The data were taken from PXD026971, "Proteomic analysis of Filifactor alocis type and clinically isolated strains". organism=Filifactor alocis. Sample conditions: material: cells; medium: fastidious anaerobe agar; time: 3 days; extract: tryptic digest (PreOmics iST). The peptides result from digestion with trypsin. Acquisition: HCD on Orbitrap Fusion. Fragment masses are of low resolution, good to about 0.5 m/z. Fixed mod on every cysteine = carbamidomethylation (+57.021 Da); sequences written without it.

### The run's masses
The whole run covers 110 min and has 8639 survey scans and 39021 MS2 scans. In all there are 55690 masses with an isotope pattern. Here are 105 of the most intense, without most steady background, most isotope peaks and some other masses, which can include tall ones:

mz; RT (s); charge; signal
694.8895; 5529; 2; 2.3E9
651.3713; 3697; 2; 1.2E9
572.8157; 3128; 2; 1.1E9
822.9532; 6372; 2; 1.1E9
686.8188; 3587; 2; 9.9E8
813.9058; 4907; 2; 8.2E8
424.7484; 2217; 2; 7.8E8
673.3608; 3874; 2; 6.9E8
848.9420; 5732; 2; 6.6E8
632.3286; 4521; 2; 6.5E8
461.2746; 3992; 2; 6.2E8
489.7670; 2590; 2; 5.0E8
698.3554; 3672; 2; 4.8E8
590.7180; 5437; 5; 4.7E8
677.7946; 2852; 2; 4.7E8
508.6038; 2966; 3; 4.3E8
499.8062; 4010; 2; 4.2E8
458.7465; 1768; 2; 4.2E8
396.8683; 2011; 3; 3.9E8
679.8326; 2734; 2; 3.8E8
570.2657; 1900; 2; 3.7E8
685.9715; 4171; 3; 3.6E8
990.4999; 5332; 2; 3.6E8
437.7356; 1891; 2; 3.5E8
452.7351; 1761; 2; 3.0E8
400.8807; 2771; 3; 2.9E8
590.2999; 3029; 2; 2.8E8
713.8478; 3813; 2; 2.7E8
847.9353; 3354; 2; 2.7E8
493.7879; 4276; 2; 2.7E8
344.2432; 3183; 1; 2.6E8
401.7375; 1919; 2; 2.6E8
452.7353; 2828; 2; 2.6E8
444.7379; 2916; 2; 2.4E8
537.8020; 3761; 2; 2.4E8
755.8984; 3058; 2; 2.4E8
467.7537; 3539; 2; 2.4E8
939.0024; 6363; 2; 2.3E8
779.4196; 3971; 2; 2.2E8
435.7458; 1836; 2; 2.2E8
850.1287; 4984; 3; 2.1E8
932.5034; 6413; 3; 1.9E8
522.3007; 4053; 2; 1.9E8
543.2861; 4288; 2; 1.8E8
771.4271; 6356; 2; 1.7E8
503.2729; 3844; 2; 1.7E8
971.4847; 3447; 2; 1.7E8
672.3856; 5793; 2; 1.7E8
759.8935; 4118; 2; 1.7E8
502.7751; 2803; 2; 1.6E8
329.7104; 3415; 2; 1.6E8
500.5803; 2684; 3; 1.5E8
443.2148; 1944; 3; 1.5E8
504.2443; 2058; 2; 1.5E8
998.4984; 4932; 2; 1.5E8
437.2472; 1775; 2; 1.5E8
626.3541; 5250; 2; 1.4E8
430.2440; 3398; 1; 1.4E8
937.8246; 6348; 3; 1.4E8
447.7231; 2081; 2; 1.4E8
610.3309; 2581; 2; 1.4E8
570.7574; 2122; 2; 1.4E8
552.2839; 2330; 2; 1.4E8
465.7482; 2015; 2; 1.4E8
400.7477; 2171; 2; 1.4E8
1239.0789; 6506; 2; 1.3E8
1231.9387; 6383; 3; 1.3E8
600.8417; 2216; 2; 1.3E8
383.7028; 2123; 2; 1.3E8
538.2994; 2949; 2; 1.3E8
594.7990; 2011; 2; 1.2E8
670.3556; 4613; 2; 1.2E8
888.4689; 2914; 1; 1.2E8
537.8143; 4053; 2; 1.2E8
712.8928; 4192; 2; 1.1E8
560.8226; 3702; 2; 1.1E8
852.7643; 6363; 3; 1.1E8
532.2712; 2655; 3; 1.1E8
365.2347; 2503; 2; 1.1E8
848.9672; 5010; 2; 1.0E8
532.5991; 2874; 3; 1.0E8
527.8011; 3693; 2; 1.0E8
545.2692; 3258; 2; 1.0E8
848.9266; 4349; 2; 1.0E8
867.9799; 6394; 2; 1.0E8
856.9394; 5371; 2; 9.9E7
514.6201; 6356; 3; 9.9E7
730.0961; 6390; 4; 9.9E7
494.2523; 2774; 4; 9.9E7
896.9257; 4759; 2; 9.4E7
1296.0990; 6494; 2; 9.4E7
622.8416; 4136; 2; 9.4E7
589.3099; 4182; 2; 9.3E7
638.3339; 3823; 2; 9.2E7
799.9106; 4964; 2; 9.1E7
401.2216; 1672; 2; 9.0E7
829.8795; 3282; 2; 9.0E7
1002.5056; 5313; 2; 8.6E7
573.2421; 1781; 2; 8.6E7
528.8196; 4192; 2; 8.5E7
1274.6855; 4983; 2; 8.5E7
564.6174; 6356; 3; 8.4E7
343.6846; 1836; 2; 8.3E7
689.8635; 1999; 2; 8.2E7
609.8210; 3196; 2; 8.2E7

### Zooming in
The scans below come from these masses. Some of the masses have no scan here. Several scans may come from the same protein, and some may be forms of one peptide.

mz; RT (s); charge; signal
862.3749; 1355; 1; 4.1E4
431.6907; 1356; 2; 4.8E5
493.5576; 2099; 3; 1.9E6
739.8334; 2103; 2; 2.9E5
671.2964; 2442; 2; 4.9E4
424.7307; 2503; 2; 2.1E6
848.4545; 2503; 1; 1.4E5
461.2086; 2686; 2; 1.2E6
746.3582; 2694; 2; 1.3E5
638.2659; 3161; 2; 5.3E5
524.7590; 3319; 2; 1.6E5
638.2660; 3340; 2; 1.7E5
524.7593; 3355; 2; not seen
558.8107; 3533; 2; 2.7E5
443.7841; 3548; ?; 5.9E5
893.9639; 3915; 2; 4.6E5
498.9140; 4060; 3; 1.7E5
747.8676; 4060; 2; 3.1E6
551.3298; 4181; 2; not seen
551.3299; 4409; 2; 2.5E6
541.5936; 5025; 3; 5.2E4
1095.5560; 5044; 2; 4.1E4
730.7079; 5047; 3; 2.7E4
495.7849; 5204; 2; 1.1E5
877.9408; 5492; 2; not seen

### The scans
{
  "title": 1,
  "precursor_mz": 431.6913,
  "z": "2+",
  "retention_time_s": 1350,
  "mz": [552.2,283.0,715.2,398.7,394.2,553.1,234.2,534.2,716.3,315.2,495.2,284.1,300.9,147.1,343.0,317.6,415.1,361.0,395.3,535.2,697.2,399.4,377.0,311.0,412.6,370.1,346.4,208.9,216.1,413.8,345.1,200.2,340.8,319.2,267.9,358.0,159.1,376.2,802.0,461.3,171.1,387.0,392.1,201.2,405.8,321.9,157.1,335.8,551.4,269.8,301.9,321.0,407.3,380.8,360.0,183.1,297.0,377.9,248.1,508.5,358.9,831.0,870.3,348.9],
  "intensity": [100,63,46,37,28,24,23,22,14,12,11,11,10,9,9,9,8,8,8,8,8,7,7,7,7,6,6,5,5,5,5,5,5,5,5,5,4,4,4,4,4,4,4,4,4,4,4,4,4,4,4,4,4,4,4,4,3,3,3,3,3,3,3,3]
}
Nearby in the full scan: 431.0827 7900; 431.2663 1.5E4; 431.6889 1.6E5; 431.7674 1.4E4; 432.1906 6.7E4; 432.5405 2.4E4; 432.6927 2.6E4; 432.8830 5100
Peptide call: FYGTCSK
ID confidence: very high
Next best: none
Explained peaks: 552.2 [y5]; 283.0 [a2]; 715.2 [y6]; 394.2 [y3]; 553.1 [y5 iso1]; 234.2 [y2]; 534.2 [y5-H2O]; 495.2 [y4]; 147.1 [y1]; 395.3 [y3 iso1]; 697.2 [y6-H2O]; 311.0 [b2]; 216.1 [y2-H2O]; 376.2 [y3-H2O]; 248.1 [y4²⁺]

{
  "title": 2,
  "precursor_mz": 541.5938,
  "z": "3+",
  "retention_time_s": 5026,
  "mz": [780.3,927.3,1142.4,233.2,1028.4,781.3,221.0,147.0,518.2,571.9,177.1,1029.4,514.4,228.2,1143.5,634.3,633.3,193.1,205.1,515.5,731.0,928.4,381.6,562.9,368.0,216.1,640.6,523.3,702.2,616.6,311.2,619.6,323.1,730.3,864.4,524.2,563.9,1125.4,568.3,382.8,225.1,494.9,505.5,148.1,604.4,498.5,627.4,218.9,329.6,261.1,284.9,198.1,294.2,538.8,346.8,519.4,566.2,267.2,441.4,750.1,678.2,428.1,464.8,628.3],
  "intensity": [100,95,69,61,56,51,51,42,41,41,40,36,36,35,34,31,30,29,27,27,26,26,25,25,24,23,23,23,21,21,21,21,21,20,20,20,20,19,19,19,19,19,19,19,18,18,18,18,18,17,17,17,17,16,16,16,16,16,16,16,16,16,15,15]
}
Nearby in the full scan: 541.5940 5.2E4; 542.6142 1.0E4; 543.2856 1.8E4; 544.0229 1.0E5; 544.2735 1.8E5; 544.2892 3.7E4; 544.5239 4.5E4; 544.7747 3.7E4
Peptide call: YGFINTFFDHSFK
ID confidence: very high
Next best: none
Explained peaks: 780.3 [y6]; 927.3 [y7]; 1142.4 [y9]; 1028.4 [y8]; 781.3 [y6 iso1]; 221.0 [b2]; 147.0 [y1]; 518.2 [y4]; 571.9 [y9²⁺]; 1029.4 [y8 iso1]; 514.4 [y8²⁺]; 1143.5 [y9 iso1]; 633.3 [y5]; 928.4 [y7 iso1]; 381.6 [y6-H2O²⁺ or y9³⁺]; 368.0 [b3]; 702.2 [y11²⁺]; 1125.4 [y9-NH3]; 294.2 [y2]

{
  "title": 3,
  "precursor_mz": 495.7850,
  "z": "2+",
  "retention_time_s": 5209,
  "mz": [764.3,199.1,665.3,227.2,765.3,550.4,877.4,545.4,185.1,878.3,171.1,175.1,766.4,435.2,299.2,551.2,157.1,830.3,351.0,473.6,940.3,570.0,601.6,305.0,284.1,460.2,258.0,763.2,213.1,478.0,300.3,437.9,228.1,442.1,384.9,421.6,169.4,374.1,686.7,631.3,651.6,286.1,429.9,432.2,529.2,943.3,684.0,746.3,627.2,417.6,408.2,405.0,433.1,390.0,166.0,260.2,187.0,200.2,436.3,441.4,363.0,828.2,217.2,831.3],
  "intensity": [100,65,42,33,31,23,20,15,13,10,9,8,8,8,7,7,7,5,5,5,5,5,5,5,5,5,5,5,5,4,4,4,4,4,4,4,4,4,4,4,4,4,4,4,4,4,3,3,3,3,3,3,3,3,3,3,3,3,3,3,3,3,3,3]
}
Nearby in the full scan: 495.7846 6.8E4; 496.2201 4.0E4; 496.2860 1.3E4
Peptide call: LLVDDLFR
ID confidence: high
Next best: none
Explained peaks: 764.3 [y6]; 199.1 [a2]; 665.3 [y5]; 227.2 [b2]; 765.3 [y6 iso1]; 550.4 [y4]; 877.4 [y7]; 878.3 [y7 iso1]; 175.1 [y1]; 435.2 [y3]; 551.2 [y4 iso1]; 157.1 [y1-H2O]; 746.3 [y6-H2O]; 436.3 [y3 iso1]; 441.4 [b4]

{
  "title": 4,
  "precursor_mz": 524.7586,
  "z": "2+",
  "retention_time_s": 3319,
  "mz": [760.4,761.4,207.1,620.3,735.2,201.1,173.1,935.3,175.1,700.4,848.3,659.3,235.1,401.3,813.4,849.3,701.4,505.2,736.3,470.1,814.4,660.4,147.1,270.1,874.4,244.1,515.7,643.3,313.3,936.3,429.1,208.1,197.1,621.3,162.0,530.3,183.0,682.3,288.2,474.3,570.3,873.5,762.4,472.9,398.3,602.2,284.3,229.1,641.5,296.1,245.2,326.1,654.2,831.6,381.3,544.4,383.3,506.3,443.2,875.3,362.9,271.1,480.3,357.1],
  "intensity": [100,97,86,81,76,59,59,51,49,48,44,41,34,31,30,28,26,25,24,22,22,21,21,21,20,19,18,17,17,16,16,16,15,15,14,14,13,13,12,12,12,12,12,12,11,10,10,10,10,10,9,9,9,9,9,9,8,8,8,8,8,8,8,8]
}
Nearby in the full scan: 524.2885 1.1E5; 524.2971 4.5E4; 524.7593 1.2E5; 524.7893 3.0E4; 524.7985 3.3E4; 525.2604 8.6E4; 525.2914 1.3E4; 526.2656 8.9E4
Peptide call: LSLDDGCLR
ID confidence: very high
Next best: none
Explained peaks: 620.3 [y5]; 735.2 [y6]; 201.1 [b2]; 173.1 [a2]; 935.3 [y8]; 175.1 [y1]; 848.3 [y7]; 849.3 [y7 iso1]; 505.2 [y4]; 736.3 [y6 iso1]; 874.4 [b8]; 515.7 [precursor-H2O²⁺]; 936.3 [y8 iso1]; 621.3 [y5 iso1]; 183.0 [b2-H2O]; 288.2 [y2]; 602.2 [y5-H2O]; 296.1 [b3-H2O]; 544.4 [b5]; 506.3 [y4 iso1]; 875.3 [b8 iso1]

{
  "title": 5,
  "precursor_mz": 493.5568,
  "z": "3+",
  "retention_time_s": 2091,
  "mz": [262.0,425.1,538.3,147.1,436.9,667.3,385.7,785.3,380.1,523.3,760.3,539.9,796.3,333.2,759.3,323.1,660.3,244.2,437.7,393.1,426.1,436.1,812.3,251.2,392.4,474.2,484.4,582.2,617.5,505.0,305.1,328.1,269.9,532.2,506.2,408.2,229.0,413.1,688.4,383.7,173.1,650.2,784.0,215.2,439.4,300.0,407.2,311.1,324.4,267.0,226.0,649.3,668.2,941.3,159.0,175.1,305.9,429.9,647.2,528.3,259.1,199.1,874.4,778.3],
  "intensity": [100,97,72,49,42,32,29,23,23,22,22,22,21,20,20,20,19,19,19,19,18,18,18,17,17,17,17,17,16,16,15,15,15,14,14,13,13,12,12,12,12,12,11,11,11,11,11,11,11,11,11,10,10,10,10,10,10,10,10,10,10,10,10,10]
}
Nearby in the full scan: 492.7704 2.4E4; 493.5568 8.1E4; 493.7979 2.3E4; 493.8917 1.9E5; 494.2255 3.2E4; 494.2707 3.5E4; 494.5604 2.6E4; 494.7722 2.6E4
Peptide call: GQHLSCEEIYDK
ID confidence: very high
Next best: none
Explained peaks: 262.0 [y2]; 425.1 [y3]; 538.3 [y4]; 147.1 [y1]; 667.3 [y5]; 523.3 [b5]; 796.3 [y6]; 323.1 [b3]; 426.1 [y3 iso1]; 436.1 [b4]; 812.3 [b7]; 305.1 [b3-H2O]; 408.2 [a4 or y3-NH3]; 650.2 [y5-NH3]; 649.3 [y5-H2O]; 668.2 [y5 iso1]; 941.3 [b8]; 647.2 [y10²⁺]

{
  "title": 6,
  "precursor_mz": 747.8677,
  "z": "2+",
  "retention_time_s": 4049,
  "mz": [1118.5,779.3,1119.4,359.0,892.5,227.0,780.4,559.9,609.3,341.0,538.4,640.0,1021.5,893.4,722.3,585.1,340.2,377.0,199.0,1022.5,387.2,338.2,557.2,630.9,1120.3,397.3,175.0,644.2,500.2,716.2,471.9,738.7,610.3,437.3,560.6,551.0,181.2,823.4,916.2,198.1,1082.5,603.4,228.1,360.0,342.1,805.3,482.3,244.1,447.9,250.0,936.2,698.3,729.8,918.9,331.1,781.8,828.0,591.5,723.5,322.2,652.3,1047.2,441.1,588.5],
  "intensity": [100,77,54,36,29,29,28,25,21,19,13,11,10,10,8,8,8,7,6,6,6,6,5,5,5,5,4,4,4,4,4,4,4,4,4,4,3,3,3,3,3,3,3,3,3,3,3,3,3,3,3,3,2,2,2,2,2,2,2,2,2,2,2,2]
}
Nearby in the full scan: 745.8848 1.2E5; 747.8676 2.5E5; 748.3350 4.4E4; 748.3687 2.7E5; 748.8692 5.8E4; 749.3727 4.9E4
Peptide call: ESCPEIGLATVYR
ID confidence: very high
Next best: none
Explained peaks: 1118.5 [y10]; 779.3 [y7]; 1119.4 [y10 iso1]; 359.0 [b3-H2O]; 892.5 [y8]; 780.4 [y7 iso1]; 559.9 [y10²⁺]; 609.3 [y5]; 538.4 [y4]; 640.0 [y11²⁺]; 1021.5 [y9]; 893.4 [y8 iso1]; 722.3 [y6]; 585.1 [b5-H2O]; 377.0 [b3]; 199.0 [b2-H2O]; 1022.5 [y9 iso1]; 338.2 [y2]; 175.0 [y1]; 716.2 [b6]; 610.3 [y5 iso1]; 437.3 [y3]; 698.3 [b6-H2O]

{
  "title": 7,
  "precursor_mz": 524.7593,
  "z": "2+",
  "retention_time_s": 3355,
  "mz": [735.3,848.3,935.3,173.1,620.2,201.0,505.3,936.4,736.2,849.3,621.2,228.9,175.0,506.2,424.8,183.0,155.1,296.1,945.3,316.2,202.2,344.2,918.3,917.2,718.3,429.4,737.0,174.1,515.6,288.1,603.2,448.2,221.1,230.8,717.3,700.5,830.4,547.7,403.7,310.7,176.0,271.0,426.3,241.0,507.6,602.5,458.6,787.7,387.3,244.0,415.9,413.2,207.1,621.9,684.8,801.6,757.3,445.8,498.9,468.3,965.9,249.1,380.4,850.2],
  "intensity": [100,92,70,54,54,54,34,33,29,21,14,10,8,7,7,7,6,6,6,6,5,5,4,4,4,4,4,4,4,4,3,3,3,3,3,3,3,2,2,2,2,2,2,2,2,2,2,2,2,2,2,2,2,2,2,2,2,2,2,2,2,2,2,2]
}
Same precursor as scan 4. Shared peaks include that scan's b2, y1, y2, y4, y5, y6, y7 and y8.
Peptide call: LSLDDGCLR
ID confidence: very high
Next best: none
Explained peaks: 735.3 [y6]; 848.3 [y7]; 935.3 [y8]; 173.1 [a2]; 620.2 [y5]; 201.0 [b2]; 505.3 [y4]; 936.4 [y8 iso1]; 736.2 [y6 iso1]; 849.3 [y7 iso1]; 621.2 [y5 iso1]; 175.0 [y1]; 506.2 [y4 iso1]; 424.8 [y7²⁺]; 183.0 [b2-H2O]; 296.1 [b3-H2O]; 918.3 [y8-NH3]; 718.3 [y6-NH3]; 515.6 [precursor-H2O²⁺]; 288.1 [y2]; 603.2 [y5-NH3]; 448.2 [y3]; 717.3 [y6-H2O]; 310.7 [y5²⁺]; 271.0 [y2-NH3]

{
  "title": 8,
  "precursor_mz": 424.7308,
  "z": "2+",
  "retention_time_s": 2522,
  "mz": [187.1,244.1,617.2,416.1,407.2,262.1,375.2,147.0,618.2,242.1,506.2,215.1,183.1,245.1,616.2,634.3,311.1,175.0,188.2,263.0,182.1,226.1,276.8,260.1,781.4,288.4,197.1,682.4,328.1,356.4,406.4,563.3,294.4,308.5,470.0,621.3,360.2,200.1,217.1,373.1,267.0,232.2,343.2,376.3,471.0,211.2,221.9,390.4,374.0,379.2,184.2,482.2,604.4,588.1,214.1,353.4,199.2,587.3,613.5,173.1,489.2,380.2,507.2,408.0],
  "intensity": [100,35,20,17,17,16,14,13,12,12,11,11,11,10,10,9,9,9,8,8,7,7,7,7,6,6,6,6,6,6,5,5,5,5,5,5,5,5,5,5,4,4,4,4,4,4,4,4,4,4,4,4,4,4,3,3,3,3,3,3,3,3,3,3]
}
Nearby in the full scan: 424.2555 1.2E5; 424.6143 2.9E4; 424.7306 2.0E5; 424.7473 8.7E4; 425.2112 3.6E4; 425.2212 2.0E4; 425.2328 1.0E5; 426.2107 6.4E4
Peptide call: TLQMLDK
ID confidence: very high
Next best: none
Explained peaks: 187.1 [a2]; 244.1 [y2-H2O]; 617.2 [y5-NH3]; 262.1 [y2]; 375.2 [y3]; 147.0 [y1]; 506.2 [y4]; 215.1 [b2]; 616.2 [y5-H2O]; 634.3 [y5]; 197.1 [b2-H2O]; 343.2 [b3]; 376.3 [y3 iso1]; 587.3 [b5]; 489.2 [y4-NH3]; 507.2 [y4 iso1]

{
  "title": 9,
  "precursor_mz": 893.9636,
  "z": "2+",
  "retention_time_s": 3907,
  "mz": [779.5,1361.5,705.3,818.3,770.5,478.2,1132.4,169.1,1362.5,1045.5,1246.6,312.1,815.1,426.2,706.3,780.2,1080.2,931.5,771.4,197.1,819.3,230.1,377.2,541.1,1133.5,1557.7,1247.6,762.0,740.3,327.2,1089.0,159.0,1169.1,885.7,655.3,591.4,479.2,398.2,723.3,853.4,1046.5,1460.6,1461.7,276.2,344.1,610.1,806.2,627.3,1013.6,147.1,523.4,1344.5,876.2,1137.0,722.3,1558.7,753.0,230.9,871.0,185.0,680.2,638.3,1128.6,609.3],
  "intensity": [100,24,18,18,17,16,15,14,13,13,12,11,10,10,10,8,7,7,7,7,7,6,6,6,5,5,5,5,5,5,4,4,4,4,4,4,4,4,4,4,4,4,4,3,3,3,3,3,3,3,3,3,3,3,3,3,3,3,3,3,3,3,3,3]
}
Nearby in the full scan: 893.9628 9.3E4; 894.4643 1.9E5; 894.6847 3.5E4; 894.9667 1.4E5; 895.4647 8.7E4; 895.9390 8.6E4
Peptide call: TGAPVDNSNIINITTEK
ID confidence: very high
Next best: none
Explained peaks: 779.5 [y14²⁺]; 1361.5 [y12]; 705.3 [y6]; 818.3 [y7]; 770.5 [y14-H2O²⁺]; 478.2 [y4]; 1132.4 [y10]; 1362.5 [y12 iso1]; 1045.5 [y9]; 1246.6 [y11]; 815.1 [y15²⁺]; 426.2 [b5]; 706.3 [y6 iso1]; 931.5 [y8]; 819.3 [y7 iso1]; 230.1 [b3]; 377.2 [y3]; 541.1 [b6]; 1133.5 [y10 iso1]; 1557.7 [y14]; 1247.6 [y11 iso1]; 327.2 [b4]; 159.0 [b2]; 655.3 [b7]; 591.4 [y5]; 479.2 [y4 iso1]; 398.2 [a5]; 1046.5 [y9 iso1]; 1460.6 [y13]; 1461.7 [y13 iso1]; 276.2 [y2]; 627.3 [a7]; 147.1 [y1]; 1344.5 [y12-NH3]; 1558.7 [y14 iso1]; 638.3 [b7-NH3]

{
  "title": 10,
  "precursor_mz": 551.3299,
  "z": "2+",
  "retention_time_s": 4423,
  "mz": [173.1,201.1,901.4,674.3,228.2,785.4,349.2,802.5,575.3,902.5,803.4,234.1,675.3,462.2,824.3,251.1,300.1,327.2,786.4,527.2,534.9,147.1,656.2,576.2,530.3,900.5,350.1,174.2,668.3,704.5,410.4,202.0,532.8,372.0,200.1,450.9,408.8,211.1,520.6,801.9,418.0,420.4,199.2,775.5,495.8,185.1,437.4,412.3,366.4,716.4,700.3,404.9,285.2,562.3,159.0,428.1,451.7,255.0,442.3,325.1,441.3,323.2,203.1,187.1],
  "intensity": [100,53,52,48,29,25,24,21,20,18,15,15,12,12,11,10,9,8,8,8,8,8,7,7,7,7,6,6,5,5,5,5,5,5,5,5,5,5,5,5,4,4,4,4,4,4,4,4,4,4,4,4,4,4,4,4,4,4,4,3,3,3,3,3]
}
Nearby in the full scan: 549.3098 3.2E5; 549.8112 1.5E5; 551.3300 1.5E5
Peptide call: SIVQVLIDSK
ID confidence: very high
Next best: none
Explained peaks: 173.1 [a2]; 201.1 [b2]; 901.4 [y8]; 674.3 [y6]; 785.4 [y7-NH3]; 349.2 [y3]; 802.5 [y7]; 575.3 [y5]; 902.5 [y8 iso1]; 234.1 [y2]; 675.3 [y6 iso1]; 462.2 [y4]; 300.1 [b3]; 786.4 [y7-NH3 iso1]; 527.2 [b5]; 147.1 [y1]; 656.2 [y6-H2O]; 576.2 [y5 iso1]; 350.1 [y3 iso1]; 428.1 [b4]

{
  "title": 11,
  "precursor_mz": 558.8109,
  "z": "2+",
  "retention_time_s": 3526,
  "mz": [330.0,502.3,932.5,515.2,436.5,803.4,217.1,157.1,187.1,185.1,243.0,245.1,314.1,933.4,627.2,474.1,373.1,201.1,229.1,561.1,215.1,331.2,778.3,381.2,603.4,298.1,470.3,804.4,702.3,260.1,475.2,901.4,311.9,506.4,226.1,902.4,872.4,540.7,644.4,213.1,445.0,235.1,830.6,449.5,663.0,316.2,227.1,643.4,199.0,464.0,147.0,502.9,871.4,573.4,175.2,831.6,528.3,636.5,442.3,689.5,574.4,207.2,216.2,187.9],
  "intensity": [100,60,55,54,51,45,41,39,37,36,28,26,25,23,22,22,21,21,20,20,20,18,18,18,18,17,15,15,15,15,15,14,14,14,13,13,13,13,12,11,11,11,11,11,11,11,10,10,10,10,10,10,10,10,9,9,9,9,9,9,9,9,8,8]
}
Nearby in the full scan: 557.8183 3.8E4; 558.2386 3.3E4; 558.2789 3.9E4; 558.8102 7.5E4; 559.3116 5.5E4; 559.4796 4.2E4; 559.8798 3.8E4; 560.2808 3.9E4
Peptide call: SPETVETLLK
ID confidence: very high
Next best: none
Explained peaks: 932.5 [y8]; 515.2 [y9²⁺]; 803.4 [y7]; 157.1 [a2]; 185.1 [b2]; 314.1 [b3]; 933.4 [y8 iso1]; 474.1 [y4]; 373.1 [y3]; 603.4 [y5]; 804.4 [y7 iso1]; 702.3 [y6]; 260.1 [y2]; 643.4 [b6]; 147.0 [y1]

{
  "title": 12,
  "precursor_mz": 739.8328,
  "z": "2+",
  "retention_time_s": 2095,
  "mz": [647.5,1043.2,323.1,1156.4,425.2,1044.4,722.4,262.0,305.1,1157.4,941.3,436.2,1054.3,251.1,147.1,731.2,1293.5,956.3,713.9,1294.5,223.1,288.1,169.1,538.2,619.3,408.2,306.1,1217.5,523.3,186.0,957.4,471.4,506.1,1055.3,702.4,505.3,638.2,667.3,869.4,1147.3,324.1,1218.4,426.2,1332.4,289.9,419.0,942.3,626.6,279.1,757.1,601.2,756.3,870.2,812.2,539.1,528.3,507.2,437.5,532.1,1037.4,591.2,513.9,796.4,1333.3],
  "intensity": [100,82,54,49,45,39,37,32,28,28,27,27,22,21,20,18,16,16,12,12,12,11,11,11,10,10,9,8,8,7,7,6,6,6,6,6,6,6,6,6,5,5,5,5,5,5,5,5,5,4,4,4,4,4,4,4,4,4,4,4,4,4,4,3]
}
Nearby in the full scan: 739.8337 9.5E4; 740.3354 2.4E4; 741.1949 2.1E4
The same neutral mass as scan 5, at another charge and at about the same time. The peaks in common include that scan's b8, y1, y2, y3, y4, y5, y6 and y10²⁺.
Peptide call: GQHLSCEEIYDK
ID confidence: very high
Next best: none
Explained peaks: 647.5 [y10²⁺]; 1043.2 [y8]; 323.1 [b3]; 1156.4 [y9]; 425.2 [y3]; 1044.4 [y8 iso1]; 262.0 [y2]; 305.1 [b3-H2O]; 1157.4 [y9 iso1]; 941.3 [b8]; 436.2 [b4]; 1054.3 [b9]; 147.1 [y1]; 1293.5 [y10]; 956.3 [y7]; 1294.5 [y10 iso1]; 169.1 [b2-NH3]; 538.2 [y4]; 408.2 [a4]; 1217.5 [b10]; 523.3 [b5]; 186.0 [b2]; 957.4 [y7 iso1]; 506.1 [b5-NH3]; 1055.3 [b9 iso1]; 505.3 [b5-H2O]; 667.3 [y5]; 1218.4 [b10 iso1]; 426.2 [y3 iso1]; 1332.4 [b11]; 942.3 [b8 iso1]; 812.2 [b7]; 539.1 [y4 iso1]; 1037.4 [b9-NH3]; 796.4 [y6]; 1333.3 [b11 iso1]

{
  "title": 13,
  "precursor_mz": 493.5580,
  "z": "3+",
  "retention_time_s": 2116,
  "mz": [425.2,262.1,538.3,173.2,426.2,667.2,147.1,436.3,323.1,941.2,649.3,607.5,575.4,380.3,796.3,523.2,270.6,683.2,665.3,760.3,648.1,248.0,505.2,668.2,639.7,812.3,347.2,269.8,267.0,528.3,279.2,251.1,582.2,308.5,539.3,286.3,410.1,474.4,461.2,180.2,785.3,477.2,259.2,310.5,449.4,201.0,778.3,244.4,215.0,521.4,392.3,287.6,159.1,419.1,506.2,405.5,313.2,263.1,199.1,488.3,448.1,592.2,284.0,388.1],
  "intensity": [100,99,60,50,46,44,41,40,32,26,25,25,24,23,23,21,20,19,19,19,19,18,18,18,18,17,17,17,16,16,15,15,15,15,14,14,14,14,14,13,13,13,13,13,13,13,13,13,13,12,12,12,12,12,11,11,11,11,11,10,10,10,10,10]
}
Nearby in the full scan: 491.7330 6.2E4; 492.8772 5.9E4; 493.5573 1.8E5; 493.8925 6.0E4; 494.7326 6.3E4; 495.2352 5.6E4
The same neutral mass as scan 12, at another charge and at about the same time. The peaks in common include scan 12's b5, b7, y1, y2, y3, y4, y5 and y6.
Peptide call: GQHLSCEEIYDK
ID confidence: very high
Next best: none
Explained peaks: 425.2 [y3]; 262.1 [y2]; 538.3 [y4]; 667.2 [y5]; 147.1 [y1]; 436.3 [b4]; 323.1 [b3]; 649.3 [y5-H2O]; 796.3 [y6]; 523.2 [b5]; 683.2 [b6]; 505.2 [b5-H2O]; 668.2 [y5 iso1]; 812.3 [b7]; 269.8 [y4²⁺]; 539.3 [y4 iso1]; 419.1 [b4-NH3]

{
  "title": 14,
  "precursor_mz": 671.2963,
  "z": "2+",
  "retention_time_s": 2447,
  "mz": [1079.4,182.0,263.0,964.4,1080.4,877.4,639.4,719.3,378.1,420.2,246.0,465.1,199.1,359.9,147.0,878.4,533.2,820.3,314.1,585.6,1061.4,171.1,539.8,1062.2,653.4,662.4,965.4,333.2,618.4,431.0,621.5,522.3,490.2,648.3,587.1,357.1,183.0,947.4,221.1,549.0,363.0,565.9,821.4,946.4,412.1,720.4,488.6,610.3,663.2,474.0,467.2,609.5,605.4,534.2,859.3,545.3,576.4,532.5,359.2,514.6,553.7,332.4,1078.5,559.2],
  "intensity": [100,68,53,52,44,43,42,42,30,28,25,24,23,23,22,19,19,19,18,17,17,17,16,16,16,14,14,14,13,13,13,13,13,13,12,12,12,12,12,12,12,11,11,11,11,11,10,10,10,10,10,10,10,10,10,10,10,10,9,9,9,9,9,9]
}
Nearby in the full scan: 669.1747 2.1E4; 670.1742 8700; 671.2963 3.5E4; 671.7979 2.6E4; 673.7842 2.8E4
Peptide call: DM[Oxidation]DSGTGELSSVK
ID confidence: very high
Next best: none
Explained peaks: 1079.4 [y11]; 263.0 [b2]; 964.4 [y10]; 1080.4 [y11 iso1]; 877.4 [y9]; 719.3 [y7]; 378.1 [b3]; 420.2 [y4]; 246.0 [y2 or b2-NH3]; 465.1 [b4]; 147.0 [y1]; 878.4 [y9 iso1]; 533.2 [y5]; 820.3 [y8]; 1061.4 [y11-H2O]; 965.4 [y10 iso1]; 333.2 [y3]; 947.4 [y10-NH3]; 821.4 [y8 iso1]; 946.4 [y10-H2O]; 720.4 [y7 iso1]

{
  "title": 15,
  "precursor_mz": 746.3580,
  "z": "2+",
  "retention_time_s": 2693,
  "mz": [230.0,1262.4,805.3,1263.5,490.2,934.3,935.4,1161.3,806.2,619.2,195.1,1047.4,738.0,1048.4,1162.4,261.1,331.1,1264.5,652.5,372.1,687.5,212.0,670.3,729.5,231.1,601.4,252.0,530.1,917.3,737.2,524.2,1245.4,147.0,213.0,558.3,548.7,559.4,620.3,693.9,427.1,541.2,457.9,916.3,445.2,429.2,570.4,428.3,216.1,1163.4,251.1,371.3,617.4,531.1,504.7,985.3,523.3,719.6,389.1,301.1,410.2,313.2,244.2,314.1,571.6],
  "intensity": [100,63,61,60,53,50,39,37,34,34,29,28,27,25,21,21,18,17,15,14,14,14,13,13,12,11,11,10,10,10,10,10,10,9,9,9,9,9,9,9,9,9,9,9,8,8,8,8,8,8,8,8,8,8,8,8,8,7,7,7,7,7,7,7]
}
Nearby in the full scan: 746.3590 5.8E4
Peptide call: TQTNLEWETQNK
ID confidence: very high
Next best: none
Explained peaks: 230.0 [b2]; 1262.4 [y10]; 805.3 [y6]; 1263.5 [y10 iso1]; 490.2 [y4]; 934.3 [y7]; 1161.3 [y9]; 806.2 [y6 iso1]; 619.2 [y5]; 1047.4 [y8]; 1162.4 [y9 iso1]; 261.1 [y2]; 331.1 [b3]; 372.1 [y3-NH3]; 212.0 [b2-H2O]; 670.3 [b6-NH3]; 917.3 [y7-NH3]; 737.2 [precursor-H2O²⁺]; 524.2 [y8²⁺]; 147.0 [y1]; 558.3 [b5]; 620.3 [y5 iso1]; 427.1 [b4-H2O]; 541.2 [b5-NH3]; 445.2 [b4]; 985.3 [b8-NH3]; 389.1 [y3]; 313.2 [b3-H2O]; 244.2 [y2-NH3]

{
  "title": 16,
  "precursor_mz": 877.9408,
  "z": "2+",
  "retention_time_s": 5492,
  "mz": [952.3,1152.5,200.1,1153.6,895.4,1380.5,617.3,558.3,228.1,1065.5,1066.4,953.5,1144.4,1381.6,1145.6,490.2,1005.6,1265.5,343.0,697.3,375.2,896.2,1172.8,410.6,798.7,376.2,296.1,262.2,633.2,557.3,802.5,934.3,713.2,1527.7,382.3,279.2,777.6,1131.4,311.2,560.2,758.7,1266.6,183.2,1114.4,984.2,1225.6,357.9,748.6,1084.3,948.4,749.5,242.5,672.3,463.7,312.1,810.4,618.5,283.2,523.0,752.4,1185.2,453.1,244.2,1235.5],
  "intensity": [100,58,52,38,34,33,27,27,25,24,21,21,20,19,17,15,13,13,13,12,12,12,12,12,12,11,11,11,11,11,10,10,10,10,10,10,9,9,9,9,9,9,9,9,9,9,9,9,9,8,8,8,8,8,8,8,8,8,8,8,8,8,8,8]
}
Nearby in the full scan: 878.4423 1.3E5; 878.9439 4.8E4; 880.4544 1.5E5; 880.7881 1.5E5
Peptide call: NLFDLSIGYDNQISR
ID confidence: very high
Next best: none
Explained peaks: 952.3 [y8]; 1152.5 [y10]; 200.1 [a2]; 1153.6 [y10 iso1]; 895.4 [y7]; 1380.5 [y12]; 617.3 [y5]; 228.1 [b2]; 1065.5 [y9]; 953.5 [y8 iso1]; 1381.6 [y12 iso1]; 490.2 [b4]; 1265.5 [y11]; 375.2 [y3 or b3]; 896.2 [y7 iso1]; 262.2 [y2]; 633.2 [y11²⁺]; 1527.7 [y13]; 1266.6 [y11 iso1]; 672.3 [b6-H2O]; 618.5 [y5 iso1]; 244.2 [y2-H2O]; 1235.5 [b11-NH3]

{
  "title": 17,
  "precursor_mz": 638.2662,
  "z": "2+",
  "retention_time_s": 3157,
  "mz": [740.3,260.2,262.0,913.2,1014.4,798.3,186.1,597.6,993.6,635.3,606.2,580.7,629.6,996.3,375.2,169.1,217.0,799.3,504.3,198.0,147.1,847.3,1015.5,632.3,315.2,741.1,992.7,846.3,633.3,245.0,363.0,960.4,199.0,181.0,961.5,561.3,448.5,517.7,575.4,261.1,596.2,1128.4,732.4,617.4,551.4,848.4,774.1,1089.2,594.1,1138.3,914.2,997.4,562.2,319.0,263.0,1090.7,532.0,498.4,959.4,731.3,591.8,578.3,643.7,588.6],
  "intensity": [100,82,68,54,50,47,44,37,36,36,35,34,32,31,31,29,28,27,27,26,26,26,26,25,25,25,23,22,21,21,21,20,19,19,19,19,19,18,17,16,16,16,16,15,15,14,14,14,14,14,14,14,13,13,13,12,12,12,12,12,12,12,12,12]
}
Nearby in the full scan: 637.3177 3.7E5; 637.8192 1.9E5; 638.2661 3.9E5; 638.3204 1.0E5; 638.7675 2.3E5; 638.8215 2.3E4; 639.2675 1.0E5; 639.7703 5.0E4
Peptide call: M[Oxidation]NTDYMEDLK
ID confidence: very high
Next best: none
Explained peaks: 260.2 [y2]; 262.0 [b2]; 913.2 [y7]; 1014.4 [y8]; 798.3 [y6]; 635.3 [y5]; 629.6 [precursor-H2O²⁺]; 375.2 [y3]; 799.3 [y6 iso1]; 504.3 [y4]; 147.1 [y1]; 1015.5 [y8 iso1]; 245.0 [b2-NH3]; 363.0 [b3]; 1128.4 [y9]; 914.2 [y7 iso1]

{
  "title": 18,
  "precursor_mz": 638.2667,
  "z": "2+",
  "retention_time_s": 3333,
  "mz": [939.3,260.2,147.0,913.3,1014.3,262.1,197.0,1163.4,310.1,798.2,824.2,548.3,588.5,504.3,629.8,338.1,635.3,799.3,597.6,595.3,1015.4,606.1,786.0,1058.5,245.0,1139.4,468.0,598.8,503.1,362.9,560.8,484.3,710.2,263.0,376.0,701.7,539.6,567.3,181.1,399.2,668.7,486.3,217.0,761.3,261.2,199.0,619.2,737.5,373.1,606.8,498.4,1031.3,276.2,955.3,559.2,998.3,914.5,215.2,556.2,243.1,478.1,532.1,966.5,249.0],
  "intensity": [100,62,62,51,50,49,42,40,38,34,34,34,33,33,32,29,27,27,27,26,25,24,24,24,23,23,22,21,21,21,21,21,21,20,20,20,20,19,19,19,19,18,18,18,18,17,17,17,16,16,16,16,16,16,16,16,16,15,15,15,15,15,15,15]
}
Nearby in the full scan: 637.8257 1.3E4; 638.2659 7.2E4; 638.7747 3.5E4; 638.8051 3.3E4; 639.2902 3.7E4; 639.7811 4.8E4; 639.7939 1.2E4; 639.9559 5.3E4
Same precursor as scan 17, but 3 min later. Recurring here: that scan's b3, y1, y2, y4, y5, y6, y7 and y8.
Peptide call: M[Oxidation]NTDYMEDLK
ID confidence: very high
Next best: none
Explained peaks: 260.2 [y2]; 147.0 [y1]; 913.3 [y7]; 1014.3 [y8]; 262.1 [b2]; 798.2 [y6]; 504.3 [y4]; 635.3 [y5]; 1015.4 [y8 iso1]; 245.0 [b2-NH3]; 362.9 [b3]; 486.3 [y4-H2O]; 998.3 [b8-H2O]; 914.5 [y7 iso1]; 243.1 [y2-NH3]; 478.1 [b4]

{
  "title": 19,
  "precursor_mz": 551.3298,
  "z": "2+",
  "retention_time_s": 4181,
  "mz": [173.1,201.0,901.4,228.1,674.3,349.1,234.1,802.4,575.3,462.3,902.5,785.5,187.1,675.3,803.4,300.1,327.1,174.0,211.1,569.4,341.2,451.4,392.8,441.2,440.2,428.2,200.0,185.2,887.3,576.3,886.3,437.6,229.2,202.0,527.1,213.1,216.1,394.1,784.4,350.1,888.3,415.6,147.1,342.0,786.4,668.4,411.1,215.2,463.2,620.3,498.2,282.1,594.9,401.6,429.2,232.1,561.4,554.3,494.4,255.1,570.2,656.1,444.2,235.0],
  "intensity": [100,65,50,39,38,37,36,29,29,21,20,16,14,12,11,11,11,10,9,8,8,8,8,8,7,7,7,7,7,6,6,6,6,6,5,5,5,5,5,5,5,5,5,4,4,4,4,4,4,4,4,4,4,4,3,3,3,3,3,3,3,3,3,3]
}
Same precursor as scan 10, but 4 min earlier. Shared peaks include that scan's y1, y2, y3, y4, y5, y6, y7 and y8.
Peptide call: SIVQVLIDSK
ID confidence: very high
Next best: none
Explained peaks: 173.1 [a2]; 201.0 [b2]; 901.4 [y8]; 674.3 [y6]; 349.1 [y3]; 234.1 [y2]; 802.4 [y7]; 575.3 [y5]; 462.3 [y4]; 902.5 [y8 iso1]; 675.3 [y6 iso1]; 803.4 [y7 iso1]; 300.1 [b3]; 451.4 [y8²⁺]; 428.2 [b4]; 576.3 [y5 iso1]; 216.1 [y2-H2O]; 784.4 [y7-H2O]; 350.1 [y3 iso1]; 147.1 [y1]; 411.1 [b4-NH3]; 463.2 [y4 iso1]; 282.1 [b3-H2O]; 401.6 [y7²⁺]; 444.2 [y4-H2O]

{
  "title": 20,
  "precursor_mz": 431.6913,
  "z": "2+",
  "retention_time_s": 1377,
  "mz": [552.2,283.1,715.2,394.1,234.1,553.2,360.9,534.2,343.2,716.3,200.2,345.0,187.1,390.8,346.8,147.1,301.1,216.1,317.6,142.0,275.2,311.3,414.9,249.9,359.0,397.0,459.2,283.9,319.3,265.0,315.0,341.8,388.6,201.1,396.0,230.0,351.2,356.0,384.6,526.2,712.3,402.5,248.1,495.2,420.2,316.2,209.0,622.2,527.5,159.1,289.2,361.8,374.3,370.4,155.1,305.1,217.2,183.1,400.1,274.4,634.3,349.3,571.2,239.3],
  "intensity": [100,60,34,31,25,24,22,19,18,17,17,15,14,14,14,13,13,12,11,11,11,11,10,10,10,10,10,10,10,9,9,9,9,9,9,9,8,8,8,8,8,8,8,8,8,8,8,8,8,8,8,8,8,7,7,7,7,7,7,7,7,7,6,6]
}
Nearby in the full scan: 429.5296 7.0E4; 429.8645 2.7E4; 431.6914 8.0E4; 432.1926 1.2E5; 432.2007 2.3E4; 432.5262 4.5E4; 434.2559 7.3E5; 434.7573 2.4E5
The same precursor as scan 1 and at about the same time. Recurring here: scan 1's y1, y2, y3, y4, y4²⁺, y5 and y6.
Peptide call: FYGTCSK
ID confidence: very high
Next best: none
Explained peaks: 552.2 [y5]; 283.1 [a2]; 715.2 [y6]; 394.1 [y3]; 234.1 [y2]; 553.2 [y5 iso1]; 147.1 [y1]; 216.1 [y2-H2O]; 248.1 [y4²⁺]; 495.2 [y4]

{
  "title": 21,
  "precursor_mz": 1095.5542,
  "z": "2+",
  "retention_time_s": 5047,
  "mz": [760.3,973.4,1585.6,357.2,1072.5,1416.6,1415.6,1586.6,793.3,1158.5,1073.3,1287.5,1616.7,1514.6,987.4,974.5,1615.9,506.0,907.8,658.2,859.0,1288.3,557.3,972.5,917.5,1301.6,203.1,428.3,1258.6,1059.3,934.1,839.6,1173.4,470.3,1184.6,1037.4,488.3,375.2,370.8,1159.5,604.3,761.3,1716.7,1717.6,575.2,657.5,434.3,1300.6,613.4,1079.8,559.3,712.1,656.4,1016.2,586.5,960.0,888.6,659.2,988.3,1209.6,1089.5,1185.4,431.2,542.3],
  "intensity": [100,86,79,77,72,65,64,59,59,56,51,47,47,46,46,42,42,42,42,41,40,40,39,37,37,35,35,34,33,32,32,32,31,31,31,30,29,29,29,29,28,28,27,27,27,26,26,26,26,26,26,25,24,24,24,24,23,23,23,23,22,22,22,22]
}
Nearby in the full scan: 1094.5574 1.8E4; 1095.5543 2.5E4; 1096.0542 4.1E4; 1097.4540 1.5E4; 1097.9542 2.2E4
Peptide call: MVGDATTVDDIVNVSSSAAPIK
ID confidence: very high
Next best: none
Explained peaks: 760.3 [y8]; 973.4 [y10]; 357.2 [y3]; 1072.5 [y11]; 1416.6 [y14 iso1]; 1415.6 [y14]; 1073.3 [y11 iso1]; 1616.7 [y16 iso1]; 1514.6 [y15]; 987.4 [b10-H2O]; 974.5 [y10 iso1]; 1615.9 [y16]; 658.2 [b7-H2O]; 859.0 [y17²⁺]; 203.1 [a2]; 428.3 [y4]; 375.2 [a4]; 761.3 [y8 iso1]; 1716.7 [y17]; 1717.6 [y17 iso1]; 575.2 [b6]; 1300.6 [y13]; 656.4 [y7-NH3]; 586.5 [y6]; 659.2 [b7-H2O iso1]; 988.3 [b10-H2O iso1]

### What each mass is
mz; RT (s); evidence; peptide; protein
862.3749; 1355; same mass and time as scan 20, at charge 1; FYGTCSK; Transcriptional regulator, Fur family (D6GQI9)
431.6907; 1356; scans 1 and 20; FYGTCSK; Transcriptional regulator, Fur family (D6GQI9)
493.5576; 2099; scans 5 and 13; GQHLSCEEIYDK; Transcriptional regulator, Fur family (D6GQI9)
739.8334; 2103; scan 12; GQHLSCEEIYDK; Transcriptional regulator, Fur family (D6GQI9)
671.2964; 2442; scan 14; DM[Oxidation]DSGTGELSSVK; Uncharacterized protein (D6GTJ3)
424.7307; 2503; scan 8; TLQMLDK; Transcriptional regulator, Fur family (D6GQI9)
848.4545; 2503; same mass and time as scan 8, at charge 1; TLQMLDK; Transcriptional regulator, Fur family (D6GQI9)
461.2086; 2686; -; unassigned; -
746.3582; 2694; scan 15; TQTNLEWETQNK; Uncharacterized protein (D6GTJ3)
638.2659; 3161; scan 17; M[Oxidation]NTDYMEDLK; Transcriptional regulator, Fur family (D6GQI9)
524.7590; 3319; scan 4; LSLDDGCLR; Transcriptional regulator, Fur family (D6GQI9)
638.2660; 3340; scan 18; M[Oxidation]NTDYMEDLK; Transcriptional regulator, Fur family (D6GQI9)
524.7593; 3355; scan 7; LSLDDGCLR; Transcriptional regulator, Fur family (D6GQI9)
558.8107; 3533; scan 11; SPETVETLLK; Uncharacterized protein (D6GTJ3)
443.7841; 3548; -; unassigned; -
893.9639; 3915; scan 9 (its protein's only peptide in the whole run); TGAPVDNSNIINITTEK; Polysaccharide deacetylase (D6GTA5) (rests on one peptide)
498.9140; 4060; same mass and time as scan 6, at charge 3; ESCPEIGLATVYR; Transcriptional regulator, Fur family (D6GQI9)
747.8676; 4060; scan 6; ESCPEIGLATVYR; Transcriptional regulator, Fur family (D6GQI9)
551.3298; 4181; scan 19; SIVQVLIDSK; Transcriptional regulator, Fur family (D6GQI9)
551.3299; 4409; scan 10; SIVQVLIDSK; Transcriptional regulator, Fur family (D6GQI9)
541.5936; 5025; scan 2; YGFINTFFDHSFK; Acetyltransferase, GNAT family (D6GR18)
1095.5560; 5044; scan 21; MVGDATTVDDIVNVSSSAAPIK; Uncharacterized protein (D6GTJ3)
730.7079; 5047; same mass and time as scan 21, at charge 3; MVGDATTVDDIVNVSSSAAPIK; Uncharacterized protein (D6GTJ3)
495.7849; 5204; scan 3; LLVDDLFR; Uncharacterized protein (D6GTJ3)
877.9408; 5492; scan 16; NLFDLSIGYDNQISR; Acetyltransferase, GNAT family (D6GR18)

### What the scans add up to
- Scans 1, 4, 5, 6, 7, 8, 10, 12, 13, 17, 18, 19 and 20: 7 peptides of Transcriptional regulator, Fur family (HMPREF0389_00964, D6GQI9). These scans cover residues 4-13, 29-50, 53-72, 79-87 and 140-146 of its 148 residues.
- Scans 2 and 16: 2 peptides of Acetyltransferase, GNAT family (HMPREF0389_00022, D6GR18). These scans cover residues 121-133 and 260-274 of its 392 residues.
- Scans 3, 11, 14, 15 and 21: 5 peptides of Uncharacterized protein (HMPREF0389_01431, D6GTJ3). These scans cover residues 67-100, 257-269, 306-313 and 719-728 of its 850 residues.